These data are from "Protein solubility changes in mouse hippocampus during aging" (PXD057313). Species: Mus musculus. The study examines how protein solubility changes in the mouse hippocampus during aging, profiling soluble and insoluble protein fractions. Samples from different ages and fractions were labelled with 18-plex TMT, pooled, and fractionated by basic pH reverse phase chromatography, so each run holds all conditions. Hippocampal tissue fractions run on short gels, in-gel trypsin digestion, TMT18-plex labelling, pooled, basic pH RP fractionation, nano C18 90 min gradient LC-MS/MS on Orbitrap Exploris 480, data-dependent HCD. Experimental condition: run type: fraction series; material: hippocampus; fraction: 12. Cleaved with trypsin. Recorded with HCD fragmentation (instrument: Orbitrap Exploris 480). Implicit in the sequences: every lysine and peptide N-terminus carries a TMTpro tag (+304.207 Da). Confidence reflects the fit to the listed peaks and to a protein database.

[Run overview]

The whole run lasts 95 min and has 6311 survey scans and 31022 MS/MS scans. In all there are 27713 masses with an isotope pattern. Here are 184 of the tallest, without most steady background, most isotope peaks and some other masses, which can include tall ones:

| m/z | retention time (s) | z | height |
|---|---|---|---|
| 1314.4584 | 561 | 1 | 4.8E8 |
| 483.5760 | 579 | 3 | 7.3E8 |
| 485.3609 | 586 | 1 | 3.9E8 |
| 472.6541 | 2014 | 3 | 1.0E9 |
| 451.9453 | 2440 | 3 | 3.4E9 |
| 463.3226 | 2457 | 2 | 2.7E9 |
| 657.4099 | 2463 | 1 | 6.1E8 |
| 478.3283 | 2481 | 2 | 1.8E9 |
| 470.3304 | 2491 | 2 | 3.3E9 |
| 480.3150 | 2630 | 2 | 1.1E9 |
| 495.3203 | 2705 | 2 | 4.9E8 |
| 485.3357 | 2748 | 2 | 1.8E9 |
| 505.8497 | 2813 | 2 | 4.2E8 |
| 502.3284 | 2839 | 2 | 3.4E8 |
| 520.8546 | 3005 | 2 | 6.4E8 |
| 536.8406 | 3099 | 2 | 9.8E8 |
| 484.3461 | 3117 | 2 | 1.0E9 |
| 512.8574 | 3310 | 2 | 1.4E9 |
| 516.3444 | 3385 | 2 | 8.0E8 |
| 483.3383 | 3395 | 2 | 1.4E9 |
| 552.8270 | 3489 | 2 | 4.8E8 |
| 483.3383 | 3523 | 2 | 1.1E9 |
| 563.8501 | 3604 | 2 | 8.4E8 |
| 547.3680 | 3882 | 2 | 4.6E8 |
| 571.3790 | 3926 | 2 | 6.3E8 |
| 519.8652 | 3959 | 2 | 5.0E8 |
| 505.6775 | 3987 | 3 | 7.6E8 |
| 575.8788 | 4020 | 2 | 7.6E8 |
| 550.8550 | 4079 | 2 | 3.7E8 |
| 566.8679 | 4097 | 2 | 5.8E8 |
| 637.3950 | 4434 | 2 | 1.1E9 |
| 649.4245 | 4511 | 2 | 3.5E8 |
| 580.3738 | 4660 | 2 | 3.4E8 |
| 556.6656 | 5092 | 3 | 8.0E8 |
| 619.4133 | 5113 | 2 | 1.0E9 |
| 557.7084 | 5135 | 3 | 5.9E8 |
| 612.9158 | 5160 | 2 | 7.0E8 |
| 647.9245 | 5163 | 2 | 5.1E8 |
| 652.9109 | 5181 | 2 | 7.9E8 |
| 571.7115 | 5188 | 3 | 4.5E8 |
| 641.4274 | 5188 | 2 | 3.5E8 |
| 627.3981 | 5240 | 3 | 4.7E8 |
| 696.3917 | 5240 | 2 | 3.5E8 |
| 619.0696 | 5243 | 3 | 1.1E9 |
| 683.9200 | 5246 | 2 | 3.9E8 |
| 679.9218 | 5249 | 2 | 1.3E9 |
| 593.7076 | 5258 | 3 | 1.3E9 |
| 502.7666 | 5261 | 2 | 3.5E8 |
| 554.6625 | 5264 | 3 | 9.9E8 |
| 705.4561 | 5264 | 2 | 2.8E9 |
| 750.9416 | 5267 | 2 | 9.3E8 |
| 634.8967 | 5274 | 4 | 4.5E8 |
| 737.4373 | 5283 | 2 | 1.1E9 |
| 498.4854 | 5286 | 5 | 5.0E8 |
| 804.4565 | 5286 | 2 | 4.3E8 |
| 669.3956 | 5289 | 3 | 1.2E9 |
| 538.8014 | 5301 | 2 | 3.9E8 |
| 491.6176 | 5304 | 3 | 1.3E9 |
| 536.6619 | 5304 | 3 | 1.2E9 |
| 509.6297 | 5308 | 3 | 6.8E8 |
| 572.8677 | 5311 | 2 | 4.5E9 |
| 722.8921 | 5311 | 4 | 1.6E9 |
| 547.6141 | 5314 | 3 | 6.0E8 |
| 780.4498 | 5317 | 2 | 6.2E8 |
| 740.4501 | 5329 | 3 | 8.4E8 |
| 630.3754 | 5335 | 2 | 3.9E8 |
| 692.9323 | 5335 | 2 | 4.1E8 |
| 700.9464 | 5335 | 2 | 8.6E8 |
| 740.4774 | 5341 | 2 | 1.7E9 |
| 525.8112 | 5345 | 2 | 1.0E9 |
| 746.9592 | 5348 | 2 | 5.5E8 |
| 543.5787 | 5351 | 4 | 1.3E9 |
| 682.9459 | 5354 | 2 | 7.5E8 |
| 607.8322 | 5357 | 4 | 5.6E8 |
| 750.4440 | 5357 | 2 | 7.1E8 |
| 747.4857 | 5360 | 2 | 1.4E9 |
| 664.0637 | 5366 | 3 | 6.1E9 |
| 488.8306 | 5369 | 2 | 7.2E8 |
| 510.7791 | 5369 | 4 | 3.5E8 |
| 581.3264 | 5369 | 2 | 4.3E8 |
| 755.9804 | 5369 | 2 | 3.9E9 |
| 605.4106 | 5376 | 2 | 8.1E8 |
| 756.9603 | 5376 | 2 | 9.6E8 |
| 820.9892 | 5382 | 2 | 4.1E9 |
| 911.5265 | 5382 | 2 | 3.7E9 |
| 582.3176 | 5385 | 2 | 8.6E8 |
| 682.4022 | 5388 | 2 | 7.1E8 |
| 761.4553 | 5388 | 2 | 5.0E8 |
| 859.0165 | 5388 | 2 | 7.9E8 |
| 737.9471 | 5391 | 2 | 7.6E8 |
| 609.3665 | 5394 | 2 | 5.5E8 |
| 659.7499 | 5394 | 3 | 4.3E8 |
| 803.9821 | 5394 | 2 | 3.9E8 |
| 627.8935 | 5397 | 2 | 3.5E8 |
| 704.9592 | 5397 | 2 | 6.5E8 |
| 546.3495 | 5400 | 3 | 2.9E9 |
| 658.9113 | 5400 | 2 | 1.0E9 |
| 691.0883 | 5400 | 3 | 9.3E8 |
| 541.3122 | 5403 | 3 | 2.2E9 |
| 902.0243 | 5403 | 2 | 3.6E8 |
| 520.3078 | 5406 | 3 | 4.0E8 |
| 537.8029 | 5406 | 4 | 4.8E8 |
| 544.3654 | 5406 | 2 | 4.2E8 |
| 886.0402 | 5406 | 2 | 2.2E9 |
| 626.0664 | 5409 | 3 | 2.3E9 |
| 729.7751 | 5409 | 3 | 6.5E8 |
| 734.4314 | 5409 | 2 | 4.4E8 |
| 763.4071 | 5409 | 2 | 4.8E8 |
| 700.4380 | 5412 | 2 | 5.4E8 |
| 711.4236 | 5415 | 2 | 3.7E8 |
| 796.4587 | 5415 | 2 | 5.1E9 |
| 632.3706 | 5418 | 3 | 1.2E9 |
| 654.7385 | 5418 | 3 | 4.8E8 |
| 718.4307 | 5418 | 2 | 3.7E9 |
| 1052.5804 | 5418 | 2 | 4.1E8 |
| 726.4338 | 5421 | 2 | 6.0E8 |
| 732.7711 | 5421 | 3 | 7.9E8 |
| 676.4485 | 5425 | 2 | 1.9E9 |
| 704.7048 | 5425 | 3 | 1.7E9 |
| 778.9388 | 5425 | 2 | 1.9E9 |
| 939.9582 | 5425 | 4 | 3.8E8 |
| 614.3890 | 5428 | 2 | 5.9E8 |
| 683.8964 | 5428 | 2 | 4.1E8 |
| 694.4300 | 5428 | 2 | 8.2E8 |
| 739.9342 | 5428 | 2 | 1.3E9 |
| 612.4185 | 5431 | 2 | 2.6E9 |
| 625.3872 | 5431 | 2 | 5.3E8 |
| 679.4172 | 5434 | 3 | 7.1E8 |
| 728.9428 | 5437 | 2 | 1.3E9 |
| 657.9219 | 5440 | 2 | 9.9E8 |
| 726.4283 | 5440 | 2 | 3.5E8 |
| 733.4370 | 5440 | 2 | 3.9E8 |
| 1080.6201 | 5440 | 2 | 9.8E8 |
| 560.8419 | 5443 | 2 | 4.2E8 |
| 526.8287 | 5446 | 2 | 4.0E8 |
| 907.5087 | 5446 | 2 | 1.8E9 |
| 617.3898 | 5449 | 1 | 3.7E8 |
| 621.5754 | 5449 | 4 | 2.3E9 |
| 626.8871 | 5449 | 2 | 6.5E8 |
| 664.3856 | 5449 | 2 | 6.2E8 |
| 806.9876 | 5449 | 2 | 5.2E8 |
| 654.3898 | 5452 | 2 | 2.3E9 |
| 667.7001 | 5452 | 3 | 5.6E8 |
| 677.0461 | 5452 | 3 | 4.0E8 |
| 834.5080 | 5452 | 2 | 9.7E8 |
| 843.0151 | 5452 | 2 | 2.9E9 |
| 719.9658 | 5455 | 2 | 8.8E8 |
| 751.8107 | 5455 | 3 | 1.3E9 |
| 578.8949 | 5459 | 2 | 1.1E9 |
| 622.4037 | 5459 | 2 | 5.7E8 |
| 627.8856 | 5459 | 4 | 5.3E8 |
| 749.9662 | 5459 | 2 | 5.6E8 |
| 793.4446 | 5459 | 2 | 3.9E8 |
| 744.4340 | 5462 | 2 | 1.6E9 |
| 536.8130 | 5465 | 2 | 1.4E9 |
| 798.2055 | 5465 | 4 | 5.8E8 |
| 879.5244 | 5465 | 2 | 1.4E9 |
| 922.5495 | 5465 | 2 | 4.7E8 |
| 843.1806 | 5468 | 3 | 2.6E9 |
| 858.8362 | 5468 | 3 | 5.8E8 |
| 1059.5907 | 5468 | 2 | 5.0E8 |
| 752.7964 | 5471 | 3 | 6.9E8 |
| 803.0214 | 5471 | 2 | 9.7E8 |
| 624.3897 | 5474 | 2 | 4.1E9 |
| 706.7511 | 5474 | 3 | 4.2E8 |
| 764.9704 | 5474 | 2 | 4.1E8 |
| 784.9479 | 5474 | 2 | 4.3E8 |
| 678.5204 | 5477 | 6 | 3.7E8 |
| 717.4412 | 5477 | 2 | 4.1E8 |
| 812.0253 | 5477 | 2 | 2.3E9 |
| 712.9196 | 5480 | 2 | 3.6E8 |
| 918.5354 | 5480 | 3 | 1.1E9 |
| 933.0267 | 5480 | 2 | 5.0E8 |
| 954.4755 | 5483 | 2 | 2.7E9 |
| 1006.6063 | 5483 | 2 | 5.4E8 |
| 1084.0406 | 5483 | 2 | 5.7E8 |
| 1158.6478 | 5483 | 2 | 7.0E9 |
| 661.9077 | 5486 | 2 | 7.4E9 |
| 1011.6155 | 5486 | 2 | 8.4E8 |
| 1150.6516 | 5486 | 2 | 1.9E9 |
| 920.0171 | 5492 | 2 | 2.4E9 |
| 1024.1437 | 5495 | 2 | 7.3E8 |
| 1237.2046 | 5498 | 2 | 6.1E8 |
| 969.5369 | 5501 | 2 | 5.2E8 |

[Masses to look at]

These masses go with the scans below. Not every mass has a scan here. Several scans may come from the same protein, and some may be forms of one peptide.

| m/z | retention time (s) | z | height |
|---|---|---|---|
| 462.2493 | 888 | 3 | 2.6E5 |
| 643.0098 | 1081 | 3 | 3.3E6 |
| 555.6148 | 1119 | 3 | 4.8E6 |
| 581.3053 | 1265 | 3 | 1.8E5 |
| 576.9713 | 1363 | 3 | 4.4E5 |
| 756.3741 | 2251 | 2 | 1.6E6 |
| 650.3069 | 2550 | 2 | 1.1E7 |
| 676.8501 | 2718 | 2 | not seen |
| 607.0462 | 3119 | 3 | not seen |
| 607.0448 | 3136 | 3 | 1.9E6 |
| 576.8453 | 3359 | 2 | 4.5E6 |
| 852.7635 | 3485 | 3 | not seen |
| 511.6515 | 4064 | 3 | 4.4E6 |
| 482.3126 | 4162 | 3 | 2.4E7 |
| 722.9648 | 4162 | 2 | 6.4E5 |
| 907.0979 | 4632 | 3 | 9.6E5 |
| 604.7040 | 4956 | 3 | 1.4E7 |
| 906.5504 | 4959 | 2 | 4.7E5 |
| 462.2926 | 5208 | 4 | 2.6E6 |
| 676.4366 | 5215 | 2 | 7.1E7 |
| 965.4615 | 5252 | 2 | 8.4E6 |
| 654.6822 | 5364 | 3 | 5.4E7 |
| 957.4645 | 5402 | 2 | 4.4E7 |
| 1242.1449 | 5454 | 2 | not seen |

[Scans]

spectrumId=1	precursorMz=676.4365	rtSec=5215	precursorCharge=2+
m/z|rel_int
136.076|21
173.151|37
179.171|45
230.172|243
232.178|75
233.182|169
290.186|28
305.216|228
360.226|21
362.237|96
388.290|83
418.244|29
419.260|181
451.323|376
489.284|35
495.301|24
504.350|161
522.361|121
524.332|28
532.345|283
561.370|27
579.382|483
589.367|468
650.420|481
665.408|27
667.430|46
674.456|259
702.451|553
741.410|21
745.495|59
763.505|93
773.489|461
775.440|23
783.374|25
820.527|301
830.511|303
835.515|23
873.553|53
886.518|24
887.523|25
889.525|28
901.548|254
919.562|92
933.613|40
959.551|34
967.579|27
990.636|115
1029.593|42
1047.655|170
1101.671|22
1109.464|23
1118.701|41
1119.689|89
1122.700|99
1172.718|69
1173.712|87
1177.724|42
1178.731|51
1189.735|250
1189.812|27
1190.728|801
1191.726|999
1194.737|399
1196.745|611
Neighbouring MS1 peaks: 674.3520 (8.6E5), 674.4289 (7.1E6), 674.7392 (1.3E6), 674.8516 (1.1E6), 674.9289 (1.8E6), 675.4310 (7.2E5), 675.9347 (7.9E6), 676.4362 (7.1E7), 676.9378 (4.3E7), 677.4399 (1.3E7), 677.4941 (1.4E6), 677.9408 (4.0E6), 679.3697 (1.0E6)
First choice: GGLGLAGAK
Confidence in the match: almost certain, 99%
Fragment annotation:
m/z 305.22: cleaved tag
m/z 362.24: b1
m/z 419.26: b2
m/z 451.32: y1
m/z 504.35: a3
m/z 522.36: y2
m/z 532.35: b3
m/z 561.37: y3-H2O
m/z 579.38: y3
m/z 589.37: b4
m/z 650.42: y4
m/z 667.43: prec-H2O++
m/z 674.46: a5
m/z 702.45: b5
m/z 745.50: a6
m/z 763.51: y5
m/z 773.49: b6
m/z 820.53: y6
m/z 830.51: b7
m/z 873.55: a8
m/z 901.55: b8
m/z 933.61: y7
m/z 990.64: y8

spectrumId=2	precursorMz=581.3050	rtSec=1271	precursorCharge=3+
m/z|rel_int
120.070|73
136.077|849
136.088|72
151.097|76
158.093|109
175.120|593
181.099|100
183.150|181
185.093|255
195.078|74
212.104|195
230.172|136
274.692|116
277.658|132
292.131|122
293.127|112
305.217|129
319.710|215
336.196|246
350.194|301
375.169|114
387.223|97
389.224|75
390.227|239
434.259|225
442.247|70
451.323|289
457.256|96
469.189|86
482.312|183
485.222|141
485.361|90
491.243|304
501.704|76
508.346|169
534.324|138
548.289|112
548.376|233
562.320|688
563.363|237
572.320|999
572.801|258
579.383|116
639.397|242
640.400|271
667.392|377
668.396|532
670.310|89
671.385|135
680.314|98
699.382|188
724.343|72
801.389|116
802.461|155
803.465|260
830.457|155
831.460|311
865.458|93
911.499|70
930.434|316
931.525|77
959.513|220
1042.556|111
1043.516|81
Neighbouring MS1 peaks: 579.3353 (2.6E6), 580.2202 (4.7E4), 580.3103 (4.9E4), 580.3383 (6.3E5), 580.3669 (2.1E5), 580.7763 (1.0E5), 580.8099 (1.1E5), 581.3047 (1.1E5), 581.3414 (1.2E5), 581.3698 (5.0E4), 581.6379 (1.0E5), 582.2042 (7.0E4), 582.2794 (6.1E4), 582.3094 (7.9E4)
First choice: EQHIENDPTQAR
Confidence in the match: more likely than not, 65%
Fragment annotation:
m/z 158.09: y1-NH3
m/z 175.12: y1
m/z 277.66: y5-H2O++
m/z 305.22: cleaved tag
m/z 350.19: b3++
m/z 434.26: b1
m/z 457.26: y4-H2O
m/z 534.32: a2
m/z 562.32: b2
m/z 572.32: y5
m/z 671.39: a3
m/z 699.38: b3
m/z 801.39: y7
m/z 930.43: y8
m/z 1043.52: y9

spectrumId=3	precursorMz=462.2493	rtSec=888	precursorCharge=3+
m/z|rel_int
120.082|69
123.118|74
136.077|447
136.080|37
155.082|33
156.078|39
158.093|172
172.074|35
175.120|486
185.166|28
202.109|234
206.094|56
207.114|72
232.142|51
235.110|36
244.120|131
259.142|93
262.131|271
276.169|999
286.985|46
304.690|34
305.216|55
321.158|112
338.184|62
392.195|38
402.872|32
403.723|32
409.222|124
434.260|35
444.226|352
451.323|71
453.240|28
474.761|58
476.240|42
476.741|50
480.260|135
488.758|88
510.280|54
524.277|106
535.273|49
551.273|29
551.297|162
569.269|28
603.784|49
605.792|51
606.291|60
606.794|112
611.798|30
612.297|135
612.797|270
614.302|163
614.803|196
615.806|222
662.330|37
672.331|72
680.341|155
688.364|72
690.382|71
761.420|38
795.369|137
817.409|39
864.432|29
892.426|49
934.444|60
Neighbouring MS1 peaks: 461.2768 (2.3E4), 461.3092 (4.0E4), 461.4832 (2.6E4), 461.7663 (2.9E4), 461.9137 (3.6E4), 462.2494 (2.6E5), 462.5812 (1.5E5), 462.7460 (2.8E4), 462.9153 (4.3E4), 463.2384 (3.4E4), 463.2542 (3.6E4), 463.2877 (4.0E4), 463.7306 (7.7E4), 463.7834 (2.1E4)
First choice: ERDEAAAYR
Confidence in the match: highly likely, 90%
Fragment annotation:
m/z 136.08: immonium Y
m/z 158.09: y1-NH3
m/z 175.12: y1
m/z 305.22: cleaved tag
m/z 321.16: y2-NH3
m/z 338.18: y2
m/z 392.20: y3-NH3
m/z 409.22: y3
m/z 434.26: b1
m/z 453.24: b5++
m/z 476.24: y8++
m/z 476.74: y8++ 13C
m/z 480.26: y4
m/z 488.76: b6++
m/z 524.28: b7++
m/z 551.30: y5
m/z 662.33: y6-H2O
m/z 680.34: y6
m/z 688.36: b3-NH3
m/z 795.37: y7
m/z 817.41: b4-NH3
m/z 934.44: y8-NH3

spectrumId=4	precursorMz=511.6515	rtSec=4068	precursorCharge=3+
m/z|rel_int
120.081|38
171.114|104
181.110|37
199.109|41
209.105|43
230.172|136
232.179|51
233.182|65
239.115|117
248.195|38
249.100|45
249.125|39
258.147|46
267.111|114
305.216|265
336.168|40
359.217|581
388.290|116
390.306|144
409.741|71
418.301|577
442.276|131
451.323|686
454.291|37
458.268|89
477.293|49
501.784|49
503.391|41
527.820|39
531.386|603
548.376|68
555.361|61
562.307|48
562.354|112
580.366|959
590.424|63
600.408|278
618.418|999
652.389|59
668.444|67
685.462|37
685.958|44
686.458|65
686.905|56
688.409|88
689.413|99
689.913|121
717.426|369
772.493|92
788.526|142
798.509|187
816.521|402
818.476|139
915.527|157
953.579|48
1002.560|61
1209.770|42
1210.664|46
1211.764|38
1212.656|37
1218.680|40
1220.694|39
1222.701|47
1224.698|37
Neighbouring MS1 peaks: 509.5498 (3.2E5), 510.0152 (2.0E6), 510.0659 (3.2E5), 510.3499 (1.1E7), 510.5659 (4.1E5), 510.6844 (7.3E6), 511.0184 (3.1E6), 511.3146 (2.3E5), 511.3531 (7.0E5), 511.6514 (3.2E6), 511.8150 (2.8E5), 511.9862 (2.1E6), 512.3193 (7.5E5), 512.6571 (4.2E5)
First choice: LLSPTHEK
Confidence in the match: almost certain, 99%
Fragment annotation:
m/z 171.11: int PT-CO
m/z 199.11: int PT
m/z 239.12: int TH
m/z 249.10: int HE-H2O
m/z 267.11: int HE
m/z 305.22: cleaved tag
m/z 336.17: int PTH
m/z 359.22: y3++
m/z 390.31: a1
m/z 409.74: y4++
m/z 418.30: b1
m/z 451.32: y1
m/z 458.27: y5++
m/z 477.29: b6++
m/z 501.78: y6++
m/z 503.39: a2
m/z 531.39: b2
m/z 562.35: y2-H2O
m/z 580.37: y2
m/z 590.42: a3
m/z 600.41: b3-H2O
m/z 618.42: b3
m/z 717.43: y3
m/z 788.53: a5
m/z 798.51: b5-H2O
m/z 816.52: b5
m/z 818.48: y4
m/z 915.53: y5
m/z 953.58: b6
m/z 1002.56: y6

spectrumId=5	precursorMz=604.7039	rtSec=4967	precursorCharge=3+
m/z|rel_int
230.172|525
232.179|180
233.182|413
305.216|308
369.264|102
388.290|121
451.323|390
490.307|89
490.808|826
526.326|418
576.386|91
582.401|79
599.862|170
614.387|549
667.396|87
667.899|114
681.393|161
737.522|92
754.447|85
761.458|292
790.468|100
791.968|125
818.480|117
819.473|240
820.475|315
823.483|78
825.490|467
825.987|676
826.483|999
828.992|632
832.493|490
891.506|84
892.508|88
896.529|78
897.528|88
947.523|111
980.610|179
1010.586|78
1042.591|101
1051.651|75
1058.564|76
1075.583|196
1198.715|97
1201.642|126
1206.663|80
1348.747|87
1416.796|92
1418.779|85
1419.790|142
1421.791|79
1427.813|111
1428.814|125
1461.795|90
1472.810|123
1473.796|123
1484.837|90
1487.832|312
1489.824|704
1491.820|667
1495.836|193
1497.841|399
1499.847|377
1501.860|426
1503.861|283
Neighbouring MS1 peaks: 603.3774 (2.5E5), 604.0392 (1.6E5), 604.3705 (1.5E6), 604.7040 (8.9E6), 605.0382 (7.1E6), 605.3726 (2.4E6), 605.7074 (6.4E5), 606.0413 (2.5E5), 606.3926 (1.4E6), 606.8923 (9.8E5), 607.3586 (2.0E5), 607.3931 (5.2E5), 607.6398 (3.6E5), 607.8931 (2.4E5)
First choice: KQDAFYK
Confidence in the match: almost certain, 99%
Fragment annotation:
m/z 305.22: cleaved tag
m/z 369.26: b1++
m/z 451.32: y1
m/z 490.81: b3++
m/z 526.33: b4++
m/z 599.86: b5++
m/z 614.39: y2
m/z 681.39: b6++
m/z 737.52: b1
m/z 761.46: y3
m/z 832.49: y4
m/z 947.52: y5
m/z 980.61: b3
m/z 1051.65: b4
m/z 1058.56: y6-NH3
m/z 1075.58: y6
m/z 1198.72: b5

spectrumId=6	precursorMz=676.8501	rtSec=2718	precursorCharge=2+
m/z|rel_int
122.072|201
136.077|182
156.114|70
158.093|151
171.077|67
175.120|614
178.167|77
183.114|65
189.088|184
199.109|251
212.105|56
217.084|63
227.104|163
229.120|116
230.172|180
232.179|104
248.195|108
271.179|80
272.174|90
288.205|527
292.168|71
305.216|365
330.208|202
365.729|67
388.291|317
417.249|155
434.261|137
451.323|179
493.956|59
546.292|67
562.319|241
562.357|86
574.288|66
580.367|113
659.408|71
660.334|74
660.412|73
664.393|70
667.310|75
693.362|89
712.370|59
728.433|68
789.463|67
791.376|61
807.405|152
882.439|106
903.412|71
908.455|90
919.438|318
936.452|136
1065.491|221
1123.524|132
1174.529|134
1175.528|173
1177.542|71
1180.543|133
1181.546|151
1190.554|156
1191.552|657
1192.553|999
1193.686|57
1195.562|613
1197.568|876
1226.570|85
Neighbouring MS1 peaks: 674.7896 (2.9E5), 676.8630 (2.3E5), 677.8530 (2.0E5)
First choice: EQMNEELR
Confidence in the match: almost certain, 99%
Fragment annotation:
m/z 158.09: y1-NH3
m/z 175.12: y1
m/z 271.18: y2-NH3
m/z 288.21: y2
m/z 305.22: cleaved tag
m/z 417.25: y3
m/z 434.26: b1
m/z 546.29: y4
m/z 562.32: b2
m/z 660.33: y5
m/z 693.36: b3
m/z 791.38: y6
m/z 807.41: b4
m/z 908.46: a5
m/z 919.44: y7
m/z 936.45: b5
m/z 1065.49: b6

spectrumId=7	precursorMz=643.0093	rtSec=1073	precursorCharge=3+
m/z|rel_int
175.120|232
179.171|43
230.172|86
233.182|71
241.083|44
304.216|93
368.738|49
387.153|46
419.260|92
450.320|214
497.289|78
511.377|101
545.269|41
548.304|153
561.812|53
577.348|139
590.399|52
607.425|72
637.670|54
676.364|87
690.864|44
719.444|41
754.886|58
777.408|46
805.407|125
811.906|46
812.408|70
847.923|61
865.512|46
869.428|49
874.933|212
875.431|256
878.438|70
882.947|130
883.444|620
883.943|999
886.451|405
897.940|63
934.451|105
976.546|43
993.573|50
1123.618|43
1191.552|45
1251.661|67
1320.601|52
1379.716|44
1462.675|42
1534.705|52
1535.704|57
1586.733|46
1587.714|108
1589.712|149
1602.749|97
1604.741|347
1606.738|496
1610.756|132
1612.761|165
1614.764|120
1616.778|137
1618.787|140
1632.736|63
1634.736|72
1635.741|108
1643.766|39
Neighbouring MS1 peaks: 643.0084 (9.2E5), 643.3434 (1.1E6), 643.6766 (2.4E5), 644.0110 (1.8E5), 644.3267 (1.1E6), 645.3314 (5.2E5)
First choice: NEQEEQEEKR
Confidence in the match: almost certain, 99%
Fragment annotation:
m/z 175.12: y1
m/z 304.22: y2++
m/z 368.74: y3++
m/z 387.15: int EQE
m/z 419.26: b1
m/z 497.29: y5++
m/z 548.30: b2
m/z 561.81: y6++
m/z 590.40: y2-NH3
m/z 607.43: y2
m/z 676.36: b3
m/z 719.44: y3-NH3
m/z 754.89: y9++
m/z 777.41: a4
m/z 805.41: b4
m/z 865.51: y4
m/z 934.45: b5
m/z 976.55: y5-NH3
m/z 993.57: y5
m/z 1191.55: b7
m/z 1251.66: y7
m/z 1320.60: b8
m/z 1379.72: y8

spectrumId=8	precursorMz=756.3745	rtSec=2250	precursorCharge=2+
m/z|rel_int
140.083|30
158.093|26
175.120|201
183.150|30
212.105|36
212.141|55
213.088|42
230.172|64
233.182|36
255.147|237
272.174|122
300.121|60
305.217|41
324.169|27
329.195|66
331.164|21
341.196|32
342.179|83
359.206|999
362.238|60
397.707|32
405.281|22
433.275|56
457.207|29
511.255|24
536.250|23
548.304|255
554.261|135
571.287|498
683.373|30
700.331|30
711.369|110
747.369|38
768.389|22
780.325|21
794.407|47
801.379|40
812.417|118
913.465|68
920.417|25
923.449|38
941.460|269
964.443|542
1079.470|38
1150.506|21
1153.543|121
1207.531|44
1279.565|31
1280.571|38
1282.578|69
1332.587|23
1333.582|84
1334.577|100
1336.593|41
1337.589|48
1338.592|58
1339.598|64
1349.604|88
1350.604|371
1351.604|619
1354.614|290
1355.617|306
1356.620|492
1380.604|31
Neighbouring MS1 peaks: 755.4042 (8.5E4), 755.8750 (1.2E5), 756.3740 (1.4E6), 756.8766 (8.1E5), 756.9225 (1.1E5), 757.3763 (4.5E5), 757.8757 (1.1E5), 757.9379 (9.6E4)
First choice: GADYTEPDSPR
Confidence in the match: almost certain, 99%
Fragment annotation:
m/z 158.09: y1-NH3
m/z 175.12: y1
m/z 213.09: int PD
m/z 255.15: y2-NH3
m/z 272.17: y2
m/z 300.12: int PDS
m/z 305.22: cleaved tag
m/z 341.20: y3-H2O
m/z 342.18: y3-NH3
m/z 359.21: y3
m/z 362.24: b1
m/z 405.28: a2
m/z 433.28: b2
m/z 457.21: y4-NH3
m/z 548.30: b3
m/z 554.26: y5-NH3
m/z 571.29: y5
m/z 683.37: a4
m/z 700.33: y6
m/z 711.37: b4
m/z 747.37: prec-H2O++
m/z 794.41: b5-H2O
m/z 801.38: y7
m/z 812.42: b5
m/z 913.47: a6
m/z 923.45: b6-H2O
m/z 941.46: b6
m/z 964.44: y8
m/z 1079.47: y9
m/z 1150.51: y10
m/z 1153.54: b8

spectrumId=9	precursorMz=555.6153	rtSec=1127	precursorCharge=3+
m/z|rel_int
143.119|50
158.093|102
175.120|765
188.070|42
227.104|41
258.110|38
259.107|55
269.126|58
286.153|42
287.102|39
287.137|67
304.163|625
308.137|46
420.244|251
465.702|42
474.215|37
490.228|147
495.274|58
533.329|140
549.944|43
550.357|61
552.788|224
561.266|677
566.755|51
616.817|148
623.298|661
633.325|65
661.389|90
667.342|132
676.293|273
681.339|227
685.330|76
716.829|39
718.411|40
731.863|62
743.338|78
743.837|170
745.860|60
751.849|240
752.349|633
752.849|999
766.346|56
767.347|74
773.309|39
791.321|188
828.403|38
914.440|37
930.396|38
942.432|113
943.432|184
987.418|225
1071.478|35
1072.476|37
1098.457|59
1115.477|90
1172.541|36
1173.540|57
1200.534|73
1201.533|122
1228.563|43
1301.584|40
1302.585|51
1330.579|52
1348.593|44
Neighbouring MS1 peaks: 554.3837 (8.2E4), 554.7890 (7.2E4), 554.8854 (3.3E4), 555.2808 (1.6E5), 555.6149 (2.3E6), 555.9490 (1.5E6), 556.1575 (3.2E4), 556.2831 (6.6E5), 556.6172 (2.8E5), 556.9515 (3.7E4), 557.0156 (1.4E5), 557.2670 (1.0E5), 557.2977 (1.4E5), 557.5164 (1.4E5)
First choice: DLQGRDDAGEER
Confidence in the match: almost certain, 99%
Fragment annotation:
m/z 158.09: y1-NH3
m/z 175.12: y1
m/z 258.11: int AGE
m/z 286.15: y2-H2O
m/z 287.14: y2-NH3
m/z 304.16: y2
m/z 420.24: b1
m/z 465.70: y8-NH3++
m/z 474.22: y8++
m/z 490.23: y4
m/z 495.27: b6++
m/z 533.33: b2
m/z 549.94: prec-NH3+++
m/z 552.79: b7++
m/z 561.27: y5
m/z 566.76: y10++
m/z 616.82: b9++
m/z 623.30: y11++
m/z 661.39: b3
m/z 676.29: y6
m/z 681.34: b10++
m/z 718.41: b4
m/z 745.86: b11++
m/z 773.31: y7-H2O
m/z 791.32: y7
m/z 930.40: y8-NH3
m/z 987.42: y9-NH3
m/z 1115.48: y10-NH3
m/z 1228.56: y11-NH3

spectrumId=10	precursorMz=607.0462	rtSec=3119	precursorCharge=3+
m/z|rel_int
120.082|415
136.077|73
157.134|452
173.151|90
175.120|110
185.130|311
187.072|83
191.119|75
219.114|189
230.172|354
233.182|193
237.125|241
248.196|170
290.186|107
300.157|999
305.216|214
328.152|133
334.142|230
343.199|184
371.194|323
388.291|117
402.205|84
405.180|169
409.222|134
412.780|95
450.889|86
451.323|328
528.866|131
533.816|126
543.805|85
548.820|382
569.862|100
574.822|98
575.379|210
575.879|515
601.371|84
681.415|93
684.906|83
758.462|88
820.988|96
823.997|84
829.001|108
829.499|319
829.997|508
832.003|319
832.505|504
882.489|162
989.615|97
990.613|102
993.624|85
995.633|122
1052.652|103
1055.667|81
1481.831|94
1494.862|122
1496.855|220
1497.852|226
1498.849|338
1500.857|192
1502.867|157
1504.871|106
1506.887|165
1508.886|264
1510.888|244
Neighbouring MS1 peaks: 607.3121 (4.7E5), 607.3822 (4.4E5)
First choice: SKLSNTEK
Confidence in the match: highly likely, 90%
Fragment annotation:
m/z 305.22: cleaved tag
m/z 412.78: b2++
m/z 451.32: y1
m/z 569.86: b5++
m/z 601.37: prec-NH3+++
m/z 681.42: y3
m/z 684.91: b7++
m/z 882.49: y5

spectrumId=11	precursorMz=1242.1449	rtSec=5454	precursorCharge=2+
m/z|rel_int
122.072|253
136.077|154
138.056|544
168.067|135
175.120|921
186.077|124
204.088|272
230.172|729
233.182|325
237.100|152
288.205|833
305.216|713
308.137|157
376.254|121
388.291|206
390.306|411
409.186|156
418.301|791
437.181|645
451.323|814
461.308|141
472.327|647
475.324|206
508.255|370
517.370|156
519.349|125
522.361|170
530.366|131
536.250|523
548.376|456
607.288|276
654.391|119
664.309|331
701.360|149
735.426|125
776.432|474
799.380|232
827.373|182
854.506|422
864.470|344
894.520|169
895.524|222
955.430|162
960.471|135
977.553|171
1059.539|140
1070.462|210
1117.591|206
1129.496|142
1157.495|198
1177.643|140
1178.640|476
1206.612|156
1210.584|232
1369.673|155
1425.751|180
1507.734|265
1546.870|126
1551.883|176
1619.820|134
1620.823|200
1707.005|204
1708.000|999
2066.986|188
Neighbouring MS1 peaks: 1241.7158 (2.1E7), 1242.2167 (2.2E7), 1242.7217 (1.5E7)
First choice: ITSEELHYFVQNHFTSAR
Confidence in the match: almost certain, 99%
Fragment annotation:
m/z 136.08: immonium Y
m/z 175.12: y1
m/z 305.22: cleaved tag
m/z 390.31: a1
m/z 418.30: b1
m/z 519.35: b2
m/z 735.43: b4
m/z 864.47: b5
m/z 960.47: y8
m/z 977.55: b6
m/z 1059.54: y9
m/z 1206.61: y10
m/z 1369.67: y11
m/z 1619.82: y13
m/z 1620.82: y13 13C

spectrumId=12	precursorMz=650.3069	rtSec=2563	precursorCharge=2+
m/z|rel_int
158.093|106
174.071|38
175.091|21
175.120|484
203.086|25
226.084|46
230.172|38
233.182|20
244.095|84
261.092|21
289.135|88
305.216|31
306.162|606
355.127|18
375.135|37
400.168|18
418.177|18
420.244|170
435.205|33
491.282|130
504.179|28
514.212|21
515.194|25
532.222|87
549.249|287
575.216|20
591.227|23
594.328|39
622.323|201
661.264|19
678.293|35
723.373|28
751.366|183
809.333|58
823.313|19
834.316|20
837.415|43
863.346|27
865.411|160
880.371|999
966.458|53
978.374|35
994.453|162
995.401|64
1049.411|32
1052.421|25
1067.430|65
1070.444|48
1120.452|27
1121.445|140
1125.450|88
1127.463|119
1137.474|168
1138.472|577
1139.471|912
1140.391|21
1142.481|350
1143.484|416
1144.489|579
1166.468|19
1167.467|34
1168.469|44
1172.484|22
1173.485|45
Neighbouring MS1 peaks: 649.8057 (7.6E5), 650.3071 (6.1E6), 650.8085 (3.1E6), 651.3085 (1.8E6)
First choice: DAMENEMR
Confidence in the match: almost certain, 99%
Fragment annotation:
m/z 158.09: y1-NH3
m/z 175.09: int AM-CO
m/z 175.12: y1
m/z 203.09: int AM
m/z 226.08: int EN-H2O
m/z 244.10: int EN
m/z 261.09: int ME
m/z 289.14: y2-NH3
m/z 305.22: cleaved tag
m/z 306.16: y2
m/z 375.14: int MEN
m/z 418.18: y3-NH3
m/z 420.24: b1
m/z 435.21: y3
m/z 491.28: b2
m/z 504.18: int MENE
m/z 532.22: y4-NH3
m/z 549.25: y4
m/z 594.33: a3
m/z 622.32: b3
m/z 661.26: y5-NH3
m/z 678.29: y5
m/z 723.37: a4
m/z 751.37: b4
m/z 809.33: y6
m/z 837.42: a5
m/z 863.35: y7-NH3
m/z 865.41: b5
m/z 880.37: y7
m/z 966.46: a6
m/z 994.45: b6

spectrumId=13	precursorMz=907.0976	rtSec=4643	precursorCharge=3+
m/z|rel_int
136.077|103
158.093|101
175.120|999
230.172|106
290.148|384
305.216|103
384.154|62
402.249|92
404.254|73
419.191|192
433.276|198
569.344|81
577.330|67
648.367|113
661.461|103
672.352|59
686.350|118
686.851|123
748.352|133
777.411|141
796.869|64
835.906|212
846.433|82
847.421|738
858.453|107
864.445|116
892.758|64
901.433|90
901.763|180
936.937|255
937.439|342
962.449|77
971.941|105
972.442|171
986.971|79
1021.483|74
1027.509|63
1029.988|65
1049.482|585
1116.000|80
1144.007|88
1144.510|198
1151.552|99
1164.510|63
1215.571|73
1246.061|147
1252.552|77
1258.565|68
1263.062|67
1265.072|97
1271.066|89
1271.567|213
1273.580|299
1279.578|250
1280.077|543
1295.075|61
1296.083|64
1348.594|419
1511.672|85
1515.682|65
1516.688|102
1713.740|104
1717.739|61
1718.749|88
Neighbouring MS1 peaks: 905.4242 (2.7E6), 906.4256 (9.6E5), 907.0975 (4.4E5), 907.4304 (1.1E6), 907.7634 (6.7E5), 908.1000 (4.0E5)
First choice: QGSAESYTSRPSDSDVSLEEDR
Confidence in the match: almost certain, 99%
Fragment annotation:
m/z 136.08: immonium Y
m/z 158.09: y1-NH3
m/z 175.12: y1
m/z 290.15: y2
m/z 305.22: cleaved tag
m/z 419.19: y3
m/z 433.28: b1
m/z 577.33: b3
m/z 648.37: b4
m/z 686.35: b10++
m/z 686.85: b10++ 13C
m/z 748.35: y6
m/z 777.41: b5
m/z 835.91: b13++
m/z 846.43: b6-H2O
m/z 847.42: y7
m/z 864.45: b6
m/z 936.94: b15++
m/z 937.44: b15++ 13C
m/z 962.45: y8
m/z 971.94: y17++
m/z 972.44: y17++ 13C
m/z 1021.48: b17-NH3++
m/z 1027.51: b7
m/z 1029.99: b17++
m/z 1049.48: y9
m/z 1144.01: y21++
m/z 1144.51: y21++ 13C
m/z 1164.51: y10
m/z 1348.59: y12

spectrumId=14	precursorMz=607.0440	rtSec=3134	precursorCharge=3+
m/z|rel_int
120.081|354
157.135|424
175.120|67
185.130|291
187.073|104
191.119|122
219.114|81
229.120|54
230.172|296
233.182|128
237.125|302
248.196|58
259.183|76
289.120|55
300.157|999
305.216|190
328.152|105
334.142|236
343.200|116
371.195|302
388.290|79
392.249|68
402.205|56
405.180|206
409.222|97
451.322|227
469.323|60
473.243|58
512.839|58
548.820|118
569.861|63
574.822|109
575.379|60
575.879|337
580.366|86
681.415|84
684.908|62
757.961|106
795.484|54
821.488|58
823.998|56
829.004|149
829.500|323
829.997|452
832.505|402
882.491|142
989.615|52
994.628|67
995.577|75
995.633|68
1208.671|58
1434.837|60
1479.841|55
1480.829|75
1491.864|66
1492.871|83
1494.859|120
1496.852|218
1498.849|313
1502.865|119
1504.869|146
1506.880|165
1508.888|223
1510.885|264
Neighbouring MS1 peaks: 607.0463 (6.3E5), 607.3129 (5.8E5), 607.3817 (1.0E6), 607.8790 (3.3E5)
Same precursor as scan 10 and at about the same time. Recurring here: scan 10's b5++, b7++, y1, y3 and y5.
First choice: SKLSNTEK
Confidence in the match: highly likely, 90%
Fragment annotation:
m/z 305.22: cleaved tag
m/z 392.25: b1
m/z 451.32: y1
m/z 469.32: b3++
m/z 512.84: b4++
m/z 569.86: b5++
m/z 580.37: y2
m/z 681.42: y3
m/z 684.91: b7++
m/z 882.49: y5
m/z 995.58: y6

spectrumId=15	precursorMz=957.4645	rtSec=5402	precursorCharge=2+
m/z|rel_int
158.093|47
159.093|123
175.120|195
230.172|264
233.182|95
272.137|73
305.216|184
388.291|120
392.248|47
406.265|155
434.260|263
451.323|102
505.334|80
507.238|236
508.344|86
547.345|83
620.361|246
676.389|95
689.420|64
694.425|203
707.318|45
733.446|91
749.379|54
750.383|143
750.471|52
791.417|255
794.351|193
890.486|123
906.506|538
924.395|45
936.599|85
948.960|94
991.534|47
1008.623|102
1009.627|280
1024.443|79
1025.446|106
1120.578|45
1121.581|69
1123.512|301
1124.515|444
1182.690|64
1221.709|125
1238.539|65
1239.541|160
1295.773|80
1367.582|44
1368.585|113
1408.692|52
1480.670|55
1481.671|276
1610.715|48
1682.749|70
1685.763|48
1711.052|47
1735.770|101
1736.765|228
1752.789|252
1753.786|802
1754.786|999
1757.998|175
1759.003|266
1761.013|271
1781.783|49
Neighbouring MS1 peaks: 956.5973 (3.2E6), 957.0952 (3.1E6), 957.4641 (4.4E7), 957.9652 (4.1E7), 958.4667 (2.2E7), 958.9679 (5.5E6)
First choice: ELEDVTESAESMNR
Confidence in the match: almost certain, 99%
Fragment annotation:
m/z 158.09: y1-NH3
m/z 175.12: y1
m/z 272.14: y2-NH3
m/z 305.22: cleaved tag
m/z 406.27: a1
m/z 434.26: b1
m/z 507.24: y4
m/z 547.35: b2
m/z 676.39: b3
m/z 707.32: y6
m/z 791.42: b4
m/z 794.35: y7
m/z 890.49: b5
m/z 991.53: b6
m/z 1024.44: y9
m/z 1120.58: b7
m/z 1123.51: y10
m/z 1238.54: y11
m/z 1367.58: y12
m/z 1480.67: y13

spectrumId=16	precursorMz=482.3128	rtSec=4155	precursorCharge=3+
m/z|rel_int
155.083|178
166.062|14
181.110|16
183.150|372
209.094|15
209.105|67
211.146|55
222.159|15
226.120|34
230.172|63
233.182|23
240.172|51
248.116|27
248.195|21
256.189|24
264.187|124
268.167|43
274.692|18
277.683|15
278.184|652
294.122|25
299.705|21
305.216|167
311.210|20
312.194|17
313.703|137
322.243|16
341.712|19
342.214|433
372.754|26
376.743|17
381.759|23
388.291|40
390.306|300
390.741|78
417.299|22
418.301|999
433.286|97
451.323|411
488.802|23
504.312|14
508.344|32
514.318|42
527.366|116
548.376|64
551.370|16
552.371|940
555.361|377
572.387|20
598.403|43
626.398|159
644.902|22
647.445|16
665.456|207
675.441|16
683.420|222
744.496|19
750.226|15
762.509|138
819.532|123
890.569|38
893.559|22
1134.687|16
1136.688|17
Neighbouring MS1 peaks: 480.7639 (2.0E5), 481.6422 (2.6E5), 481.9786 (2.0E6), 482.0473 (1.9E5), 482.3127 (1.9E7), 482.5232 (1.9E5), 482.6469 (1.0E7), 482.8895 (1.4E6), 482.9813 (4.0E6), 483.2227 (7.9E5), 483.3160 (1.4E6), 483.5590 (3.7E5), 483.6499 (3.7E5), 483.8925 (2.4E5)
First choice: IHAGPITK
Confidence in the match: almost certain, 99%
Fragment annotation:
m/z 155.08: int GP
m/z 181.11: int HA-CO
m/z 183.15: int PI-CO
m/z 209.11: int HA
m/z 211.15: int PI
m/z 226.12: int AGP
m/z 268.17: int GPI
m/z 278.18: b2++
m/z 305.22: cleaved tag
m/z 312.19: int PIT
m/z 313.70: b3++
m/z 342.21: b4++
m/z 372.75: y4-H2O++
m/z 381.76: y4++
m/z 390.31: a1
m/z 390.74: b5++
m/z 418.30: b1
m/z 451.32: y1
m/z 488.80: b7-H2O++
m/z 514.32: y7++
m/z 527.37: a2
m/z 552.37: y2
m/z 555.36: b2
m/z 598.40: a3
m/z 626.40: b3
m/z 647.45: y3-H2O
m/z 665.46: y3
m/z 683.42: b4
m/z 744.50: y4-H2O
m/z 762.51: y4
m/z 819.53: y5
m/z 890.57: y6
m/z 893.56: b6

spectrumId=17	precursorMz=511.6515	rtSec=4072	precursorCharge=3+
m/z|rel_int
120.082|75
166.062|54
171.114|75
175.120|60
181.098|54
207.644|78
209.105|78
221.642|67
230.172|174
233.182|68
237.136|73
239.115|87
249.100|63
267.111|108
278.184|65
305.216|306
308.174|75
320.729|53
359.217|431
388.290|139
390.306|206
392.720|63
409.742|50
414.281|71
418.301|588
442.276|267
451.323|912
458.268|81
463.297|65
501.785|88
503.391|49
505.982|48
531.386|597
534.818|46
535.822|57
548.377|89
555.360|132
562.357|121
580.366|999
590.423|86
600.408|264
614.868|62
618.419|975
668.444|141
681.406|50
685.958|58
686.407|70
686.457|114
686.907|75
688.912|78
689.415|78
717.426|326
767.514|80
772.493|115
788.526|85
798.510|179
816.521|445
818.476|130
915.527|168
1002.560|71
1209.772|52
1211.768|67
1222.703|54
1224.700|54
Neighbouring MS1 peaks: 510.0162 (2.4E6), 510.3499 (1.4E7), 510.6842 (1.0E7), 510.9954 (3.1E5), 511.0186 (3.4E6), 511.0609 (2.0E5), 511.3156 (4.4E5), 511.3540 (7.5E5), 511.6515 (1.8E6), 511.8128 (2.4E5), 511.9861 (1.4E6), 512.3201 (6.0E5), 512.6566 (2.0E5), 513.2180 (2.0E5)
The same precursor as scan 4 and at about the same time. Shared peaks include scan 4's y3, y3++, y4, y4++, y5, y5++, y6 and y6++.
First choice: LLSPTHEK
Confidence in the match: almost certain, 99%
Fragment annotation:
m/z 239.12: int TH
m/z 249.10: int HE-H2O
m/z 267.11: int HE
m/z 305.22: cleaved tag
m/z 359.22: y3++
m/z 390.31: a1
m/z 409.74: y4++
m/z 418.30: b1
m/z 451.32: y1
m/z 458.27: y5++
m/z 501.79: y6++
m/z 503.39: a2
m/z 531.39: b2
m/z 562.36: y2-H2O
m/z 580.37: y2
m/z 590.42: a3
m/z 600.41: b3-H2O
m/z 618.42: b3
m/z 717.43: y3
m/z 788.53: a5
m/z 798.51: b5-H2O
m/z 816.52: b5
m/z 818.48: y4
m/z 915.53: y5
m/z 1002.56: y6

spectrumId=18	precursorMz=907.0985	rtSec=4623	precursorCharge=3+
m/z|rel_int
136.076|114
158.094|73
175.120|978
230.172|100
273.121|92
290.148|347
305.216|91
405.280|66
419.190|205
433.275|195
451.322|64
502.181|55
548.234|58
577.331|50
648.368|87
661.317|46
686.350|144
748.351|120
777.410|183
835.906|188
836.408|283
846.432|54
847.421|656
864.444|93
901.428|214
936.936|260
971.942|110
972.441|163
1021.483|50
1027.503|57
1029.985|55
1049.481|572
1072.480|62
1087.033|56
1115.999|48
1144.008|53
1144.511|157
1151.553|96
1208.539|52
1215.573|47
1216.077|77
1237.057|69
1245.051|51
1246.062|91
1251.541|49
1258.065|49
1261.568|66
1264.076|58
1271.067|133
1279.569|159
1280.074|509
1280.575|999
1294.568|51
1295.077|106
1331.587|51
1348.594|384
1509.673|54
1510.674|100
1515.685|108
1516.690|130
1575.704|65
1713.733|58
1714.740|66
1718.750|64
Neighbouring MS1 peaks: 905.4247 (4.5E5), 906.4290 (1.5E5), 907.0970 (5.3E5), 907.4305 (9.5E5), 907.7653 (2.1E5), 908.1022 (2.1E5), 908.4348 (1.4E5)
The same precursor as scan 13 and at about the same time. The peaks in common include that scan's y2, y3, y6, y7, y9, y12, y17++ and y21++.
First choice: QGSAESYTSRPSDSDVSLEEDR
Confidence in the match: almost certain, 99%
Fragment annotation:
m/z 136.08: immonium Y
m/z 158.09: y1-NH3
m/z 175.12: y1
m/z 273.12: y2-NH3
m/z 290.15: y2
m/z 305.22: cleaved tag
m/z 405.28: a1
m/z 419.19: y3
m/z 433.28: b1
m/z 502.18: int PSDSD
m/z 548.23: y4
m/z 577.33: b3
m/z 648.37: b4
m/z 661.32: y5
m/z 686.35: b10++
m/z 748.35: y6
m/z 777.41: b5
m/z 835.91: b13++
m/z 836.41: b13++ 13C
m/z 846.43: b6-H2O
m/z 847.42: y7
m/z 864.44: b6
m/z 901.43: prec-NH3+++
m/z 936.94: b15++
m/z 971.94: y17++
m/z 972.44: y17++ 13C
m/z 1027.50: b7
m/z 1029.99: b17++
m/z 1049.48: y9
m/z 1144.01: y21++
m/z 1251.54: y11
m/z 1264.08: b21-H2O++
m/z 1348.59: y12

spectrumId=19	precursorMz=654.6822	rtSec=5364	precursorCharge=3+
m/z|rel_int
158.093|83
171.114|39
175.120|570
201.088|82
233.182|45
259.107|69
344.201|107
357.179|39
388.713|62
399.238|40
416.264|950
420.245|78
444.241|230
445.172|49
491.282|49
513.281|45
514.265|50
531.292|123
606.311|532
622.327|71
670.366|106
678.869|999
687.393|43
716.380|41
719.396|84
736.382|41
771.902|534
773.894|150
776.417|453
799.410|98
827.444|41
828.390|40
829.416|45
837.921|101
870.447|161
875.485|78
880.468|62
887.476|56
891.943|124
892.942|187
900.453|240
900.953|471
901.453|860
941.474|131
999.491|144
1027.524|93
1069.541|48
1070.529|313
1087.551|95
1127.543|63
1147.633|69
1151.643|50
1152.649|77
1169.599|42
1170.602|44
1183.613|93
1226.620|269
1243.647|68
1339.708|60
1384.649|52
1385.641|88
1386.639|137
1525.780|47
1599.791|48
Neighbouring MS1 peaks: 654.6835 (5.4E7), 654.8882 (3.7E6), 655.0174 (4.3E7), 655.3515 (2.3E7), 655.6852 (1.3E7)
First choice: DADIGVAEAERDAGIR
Confidence in the match: almost certain, 99%
Fragment annotation:
m/z 158.09: y1-NH3
m/z 171.11: int IG
m/z 175.12: y1
m/z 201.09: int AE
m/z 344.20: y6++
m/z 357.18: int ADIG
m/z 399.24: y4-NH3
m/z 416.26: y4
m/z 420.25: b1
m/z 444.24: y8++
m/z 491.28: b2
m/z 513.28: y5-H2O
m/z 514.27: y5-NH3
m/z 531.29: y5
m/z 606.31: b3
m/z 622.33: y12++
m/z 670.37: y6-NH3
m/z 678.87: y13++
m/z 687.39: y6
m/z 716.38: b11++
m/z 719.40: b4
m/z 736.38: y14++
m/z 771.90: y15++
m/z 773.89: b12++
m/z 776.42: b5
m/z 799.41: y7-NH3
m/z 829.42: b14-NH3++
m/z 837.92: b14++
m/z 870.45: y8-NH3
m/z 875.49: b6
m/z 887.48: y8
m/z 999.49: y9-NH3
m/z 1069.54: y10-H2O
m/z 1070.53: y10-NH3
m/z 1087.55: y10
m/z 1169.60: y11-NH3
m/z 1170.60: y11-NH3 13C
m/z 1226.62: y12-NH3
m/z 1243.65: y12
m/z 1339.71: y13-NH3
m/z 1525.78: y15-NH3
m/z 1599.79: b13-H2O

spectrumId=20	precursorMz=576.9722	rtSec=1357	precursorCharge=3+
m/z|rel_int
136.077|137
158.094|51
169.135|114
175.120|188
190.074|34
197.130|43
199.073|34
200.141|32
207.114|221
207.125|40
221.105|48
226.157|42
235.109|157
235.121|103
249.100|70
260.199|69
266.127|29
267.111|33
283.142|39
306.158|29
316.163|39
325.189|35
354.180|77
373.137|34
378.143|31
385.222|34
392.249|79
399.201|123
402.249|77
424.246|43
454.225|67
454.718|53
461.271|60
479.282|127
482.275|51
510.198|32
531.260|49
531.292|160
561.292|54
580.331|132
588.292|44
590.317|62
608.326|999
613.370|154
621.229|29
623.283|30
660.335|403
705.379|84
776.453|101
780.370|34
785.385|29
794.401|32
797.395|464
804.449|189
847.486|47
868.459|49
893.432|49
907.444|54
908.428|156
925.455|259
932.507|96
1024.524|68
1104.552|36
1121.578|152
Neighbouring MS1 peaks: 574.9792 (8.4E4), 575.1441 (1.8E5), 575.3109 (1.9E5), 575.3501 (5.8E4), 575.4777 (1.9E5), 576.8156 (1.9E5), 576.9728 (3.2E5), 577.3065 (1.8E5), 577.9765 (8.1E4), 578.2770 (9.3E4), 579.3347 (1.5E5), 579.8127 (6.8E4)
First choice: SSEPVQHEENIR
Confidence in the match: almost certain, 99%
Fragment annotation:
m/z 158.09: y1-NH3
m/z 169.14: int PV-CO
m/z 175.12: y1
m/z 197.13: int PV
m/z 249.10: int HE-H2O
m/z 266.13: int QH
m/z 267.11: int HE
m/z 325.19: int PVQ
m/z 373.14: int EEN
m/z 385.22: y3-NH3
m/z 392.25: b1
m/z 399.20: y6++
m/z 402.25: y3
m/z 454.23: y7-H2O++
m/z 454.72: y7-NH3++
m/z 461.27: b2-H2O
m/z 479.28: b2
m/z 510.20: int HEEN
m/z 531.29: y4
m/z 561.29: y9++
m/z 580.33: a3
m/z 590.32: b3-H2O
m/z 608.33: b3
m/z 660.34: y5
m/z 705.38: b4
m/z 776.45: a5
m/z 780.37: y6-NH3
m/z 797.40: y6
m/z 804.45: b5
m/z 907.44: y7-H2O
m/z 908.43: y7-NH3
m/z 925.46: y7
m/z 932.51: b6
m/z 1024.52: y8
m/z 1104.55: y9-NH3
m/z 1121.58: y9

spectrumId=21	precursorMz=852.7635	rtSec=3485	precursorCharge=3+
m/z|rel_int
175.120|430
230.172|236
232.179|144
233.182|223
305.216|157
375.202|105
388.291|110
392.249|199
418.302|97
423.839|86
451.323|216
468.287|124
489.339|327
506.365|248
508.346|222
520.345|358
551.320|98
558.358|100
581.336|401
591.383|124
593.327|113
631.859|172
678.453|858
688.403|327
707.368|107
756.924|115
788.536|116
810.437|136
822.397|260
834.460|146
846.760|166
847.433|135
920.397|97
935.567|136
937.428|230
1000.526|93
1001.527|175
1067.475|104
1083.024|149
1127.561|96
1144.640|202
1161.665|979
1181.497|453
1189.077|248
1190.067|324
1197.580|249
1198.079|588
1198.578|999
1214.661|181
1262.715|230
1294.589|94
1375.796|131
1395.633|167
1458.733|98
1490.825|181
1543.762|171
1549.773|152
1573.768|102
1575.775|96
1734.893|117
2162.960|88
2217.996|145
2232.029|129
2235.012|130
First choice: SSNNDDEDLTPEQKAER
Confidence in the match: almost certain, 99%
Fragment annotation:
m/z 175.12: y1
m/z 305.22: cleaved tag
m/z 375.20: y3
m/z 392.25: b1
m/z 468.29: y5++
m/z 581.34: y7++
m/z 593.33: b3
m/z 631.86: y8++
m/z 688.40: y9++
m/z 707.37: b4
m/z 810.44: y11++
m/z 822.40: b5
m/z 846.76: prec-H2O+++
m/z 920.40: b6-NH3
m/z 935.57: y5
m/z 937.43: b6
m/z 1083.02: y16++
m/z 1144.64: y7-NH3
m/z 1161.67: y7
m/z 1181.50: b8
m/z 1262.72: y8
m/z 1294.59: b9
m/z 1375.80: y9
m/z 1395.63: b10
m/z 1490.83: y10
m/z 1734.89: y12

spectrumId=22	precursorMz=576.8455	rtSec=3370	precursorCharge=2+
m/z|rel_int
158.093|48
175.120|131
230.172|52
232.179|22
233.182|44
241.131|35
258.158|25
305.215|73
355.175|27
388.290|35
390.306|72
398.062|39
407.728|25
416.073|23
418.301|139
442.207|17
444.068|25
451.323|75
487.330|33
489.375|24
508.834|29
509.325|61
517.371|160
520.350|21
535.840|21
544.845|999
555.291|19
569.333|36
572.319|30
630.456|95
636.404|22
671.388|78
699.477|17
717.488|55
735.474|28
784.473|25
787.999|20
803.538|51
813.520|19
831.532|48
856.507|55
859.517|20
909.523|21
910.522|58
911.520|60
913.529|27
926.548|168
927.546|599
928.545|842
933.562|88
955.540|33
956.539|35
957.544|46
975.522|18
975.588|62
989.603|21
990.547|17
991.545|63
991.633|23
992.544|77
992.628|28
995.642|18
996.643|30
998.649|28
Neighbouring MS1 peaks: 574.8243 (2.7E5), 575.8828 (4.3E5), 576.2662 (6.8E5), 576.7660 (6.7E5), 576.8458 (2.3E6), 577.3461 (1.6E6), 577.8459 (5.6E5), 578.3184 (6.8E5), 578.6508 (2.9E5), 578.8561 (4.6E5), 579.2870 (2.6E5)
First choice: IVLSNM[Oxidation]R
Confidence in the match: almost certain, 99%
Fragment annotation:
m/z 158.09: y1-NH3
m/z 175.12: y1
m/z 258.16: y2-CH4SO
m/z 305.22: cleaved tag
m/z 390.31: a1
m/z 418.30: b1
m/z 489.38: a2
m/z 517.37: b2
m/z 544.85: prec-CH4SO++
m/z 572.32: y5-CH4SO
m/z 630.46: b3
m/z 671.39: y6-CH4SO
m/z 699.48: b4-H2O
m/z 717.49: b4
m/z 803.54: a5
m/z 813.52: b5-H2O
m/z 831.53: b5

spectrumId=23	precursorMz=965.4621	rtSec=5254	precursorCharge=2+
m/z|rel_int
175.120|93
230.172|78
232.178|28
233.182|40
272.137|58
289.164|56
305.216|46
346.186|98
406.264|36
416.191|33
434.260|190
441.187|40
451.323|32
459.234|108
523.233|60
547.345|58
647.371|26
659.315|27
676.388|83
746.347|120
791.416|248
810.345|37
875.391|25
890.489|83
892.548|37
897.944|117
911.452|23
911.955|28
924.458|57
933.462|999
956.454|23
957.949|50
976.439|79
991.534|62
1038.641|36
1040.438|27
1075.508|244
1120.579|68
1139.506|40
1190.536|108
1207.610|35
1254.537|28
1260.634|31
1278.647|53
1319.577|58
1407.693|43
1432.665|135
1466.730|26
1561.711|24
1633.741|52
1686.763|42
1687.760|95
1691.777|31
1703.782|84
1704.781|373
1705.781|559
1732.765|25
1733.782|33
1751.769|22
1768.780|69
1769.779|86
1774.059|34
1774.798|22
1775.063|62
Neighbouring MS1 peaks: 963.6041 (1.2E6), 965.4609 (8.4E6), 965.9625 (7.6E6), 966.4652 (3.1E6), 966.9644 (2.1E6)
Compared with scan 15, the neutral mass is about 16.00 Da heavier. The peaks in common include that scan's b1, b2, b3, b4, b5, b6, b7 and y1. Moved by the same mass: that scan's y4 to 523.23, y7 to 810.35, y9 to 1040.44, y10 to 1139.51, y11 to 1254.54.
First choice: ELEDVTESAESM[Oxidation]NR
Confidence in the match: almost certain, 99%
Fragment annotation:
m/z 175.12: y1
m/z 272.14: y2-NH3
m/z 289.16: y2
m/z 305.22: cleaved tag
m/z 406.26: a1
m/z 434.26: b1
m/z 459.23: y4-CH4SO
m/z 523.23: y4
m/z 547.35: b2
m/z 659.32: y6-CH4SO
m/z 676.39: b3
m/z 746.35: y7-CH4SO
m/z 791.42: b4
m/z 810.35: y7
m/z 875.39: y8-CH4SO
m/z 890.49: b5
m/z 933.46: prec-CH4SO++
m/z 956.45: prec-H2O++
m/z 976.44: y9-CH4SO
m/z 991.53: b6
m/z 1040.44: y9
m/z 1075.51: y10-CH4SO
m/z 1120.58: b7
m/z 1139.51: y10
m/z 1190.54: y11-CH4SO
m/z 1207.61: b8
m/z 1254.54: y11
m/z 1260.63: b9-H2O
m/z 1278.65: b9
m/z 1319.58: y12-CH4SO
m/z 1407.69: b10
m/z 1432.67: y13-CH4SO

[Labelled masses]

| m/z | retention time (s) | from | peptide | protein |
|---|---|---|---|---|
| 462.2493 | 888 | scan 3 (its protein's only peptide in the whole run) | ERDEAAAYR | Apba1 (rests on one peptide) |
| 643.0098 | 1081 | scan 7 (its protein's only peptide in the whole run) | NEQEEQEEKR | Phactr1 (rests on one peptide) |
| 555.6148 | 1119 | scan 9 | DLQGRDDAGEER | Myh14 |
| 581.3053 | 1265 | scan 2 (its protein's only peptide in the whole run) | EQHIENDPTQAR (uncertain) | Cfap97, if the peptide is right (rests on one peptide) |
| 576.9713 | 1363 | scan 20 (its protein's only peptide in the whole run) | SSEPVQHEENIR | Tjp2 (rests on one peptide) |
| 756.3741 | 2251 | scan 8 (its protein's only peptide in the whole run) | GADYTEPDSPR | Cacna1a (rests on one peptide) |
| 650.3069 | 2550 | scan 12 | DAMENEMR | Immt |
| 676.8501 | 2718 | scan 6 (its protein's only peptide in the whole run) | EQMNEELR | Kcnb2 (rests on one peptide) |
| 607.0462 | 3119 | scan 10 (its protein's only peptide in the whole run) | SKLSNTEK | Nisch (rests on one peptide) |
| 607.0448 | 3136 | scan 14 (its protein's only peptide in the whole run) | SKLSNTEK | Nisch (rests on one peptide) |
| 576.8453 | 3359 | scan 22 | IVLSNM[Oxidation]R | Iqsec1 |
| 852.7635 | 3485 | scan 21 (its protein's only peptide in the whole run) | SSNNDDEDLTPEQKAER | Tcf4 (rests on one peptide) |
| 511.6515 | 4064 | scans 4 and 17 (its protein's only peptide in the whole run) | LLSPTHEK | Usp10 (rests on one peptide) |
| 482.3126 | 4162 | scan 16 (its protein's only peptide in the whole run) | IHAGPITK | Psmc6 (rests on one peptide) |
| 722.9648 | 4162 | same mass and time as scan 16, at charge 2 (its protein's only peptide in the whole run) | IHAGPITK | Psmc6 (rests on one peptide) |
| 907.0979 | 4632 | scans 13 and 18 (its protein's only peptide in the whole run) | QGSAESYTSRPSDSDVSLEEDR | Cacnb1 (rests on one peptide) |
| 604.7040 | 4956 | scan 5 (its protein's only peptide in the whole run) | KQDAFYK | Chchd3 (rests on one peptide) |
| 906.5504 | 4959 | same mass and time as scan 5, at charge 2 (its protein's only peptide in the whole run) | KQDAFYK | Chchd3 (rests on one peptide) |
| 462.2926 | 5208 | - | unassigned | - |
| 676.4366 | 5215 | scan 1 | GGLGLAGAK | Uqcrc2 |
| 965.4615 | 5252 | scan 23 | ELEDVTESAESM[Oxidation]NR | Myh14 |
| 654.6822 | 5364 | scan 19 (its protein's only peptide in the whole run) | DADIGVAEAERDAGIR | Flot2 (rests on one peptide) |
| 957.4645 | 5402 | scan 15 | ELEDVTESAESMNR | Myh14 |
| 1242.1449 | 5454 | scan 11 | ITSEELHYFVQNHFTSAR | Uqcrc2 |

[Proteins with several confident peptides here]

- Scans 1 and 11: 2 peptides of Cytochrome b-c1 complex subunit 2, mitochondrial (Uqcrc2, Q9DB77). These scans cover residues 200-217 and 242-250 of its 453 residues.
- Scans 9, 15 and 23: 2 peptides of Myosin-14 (Myh14, Q6URW6). These scans cover residues 1600-1611 and 1927-1940 of its 2000 residues.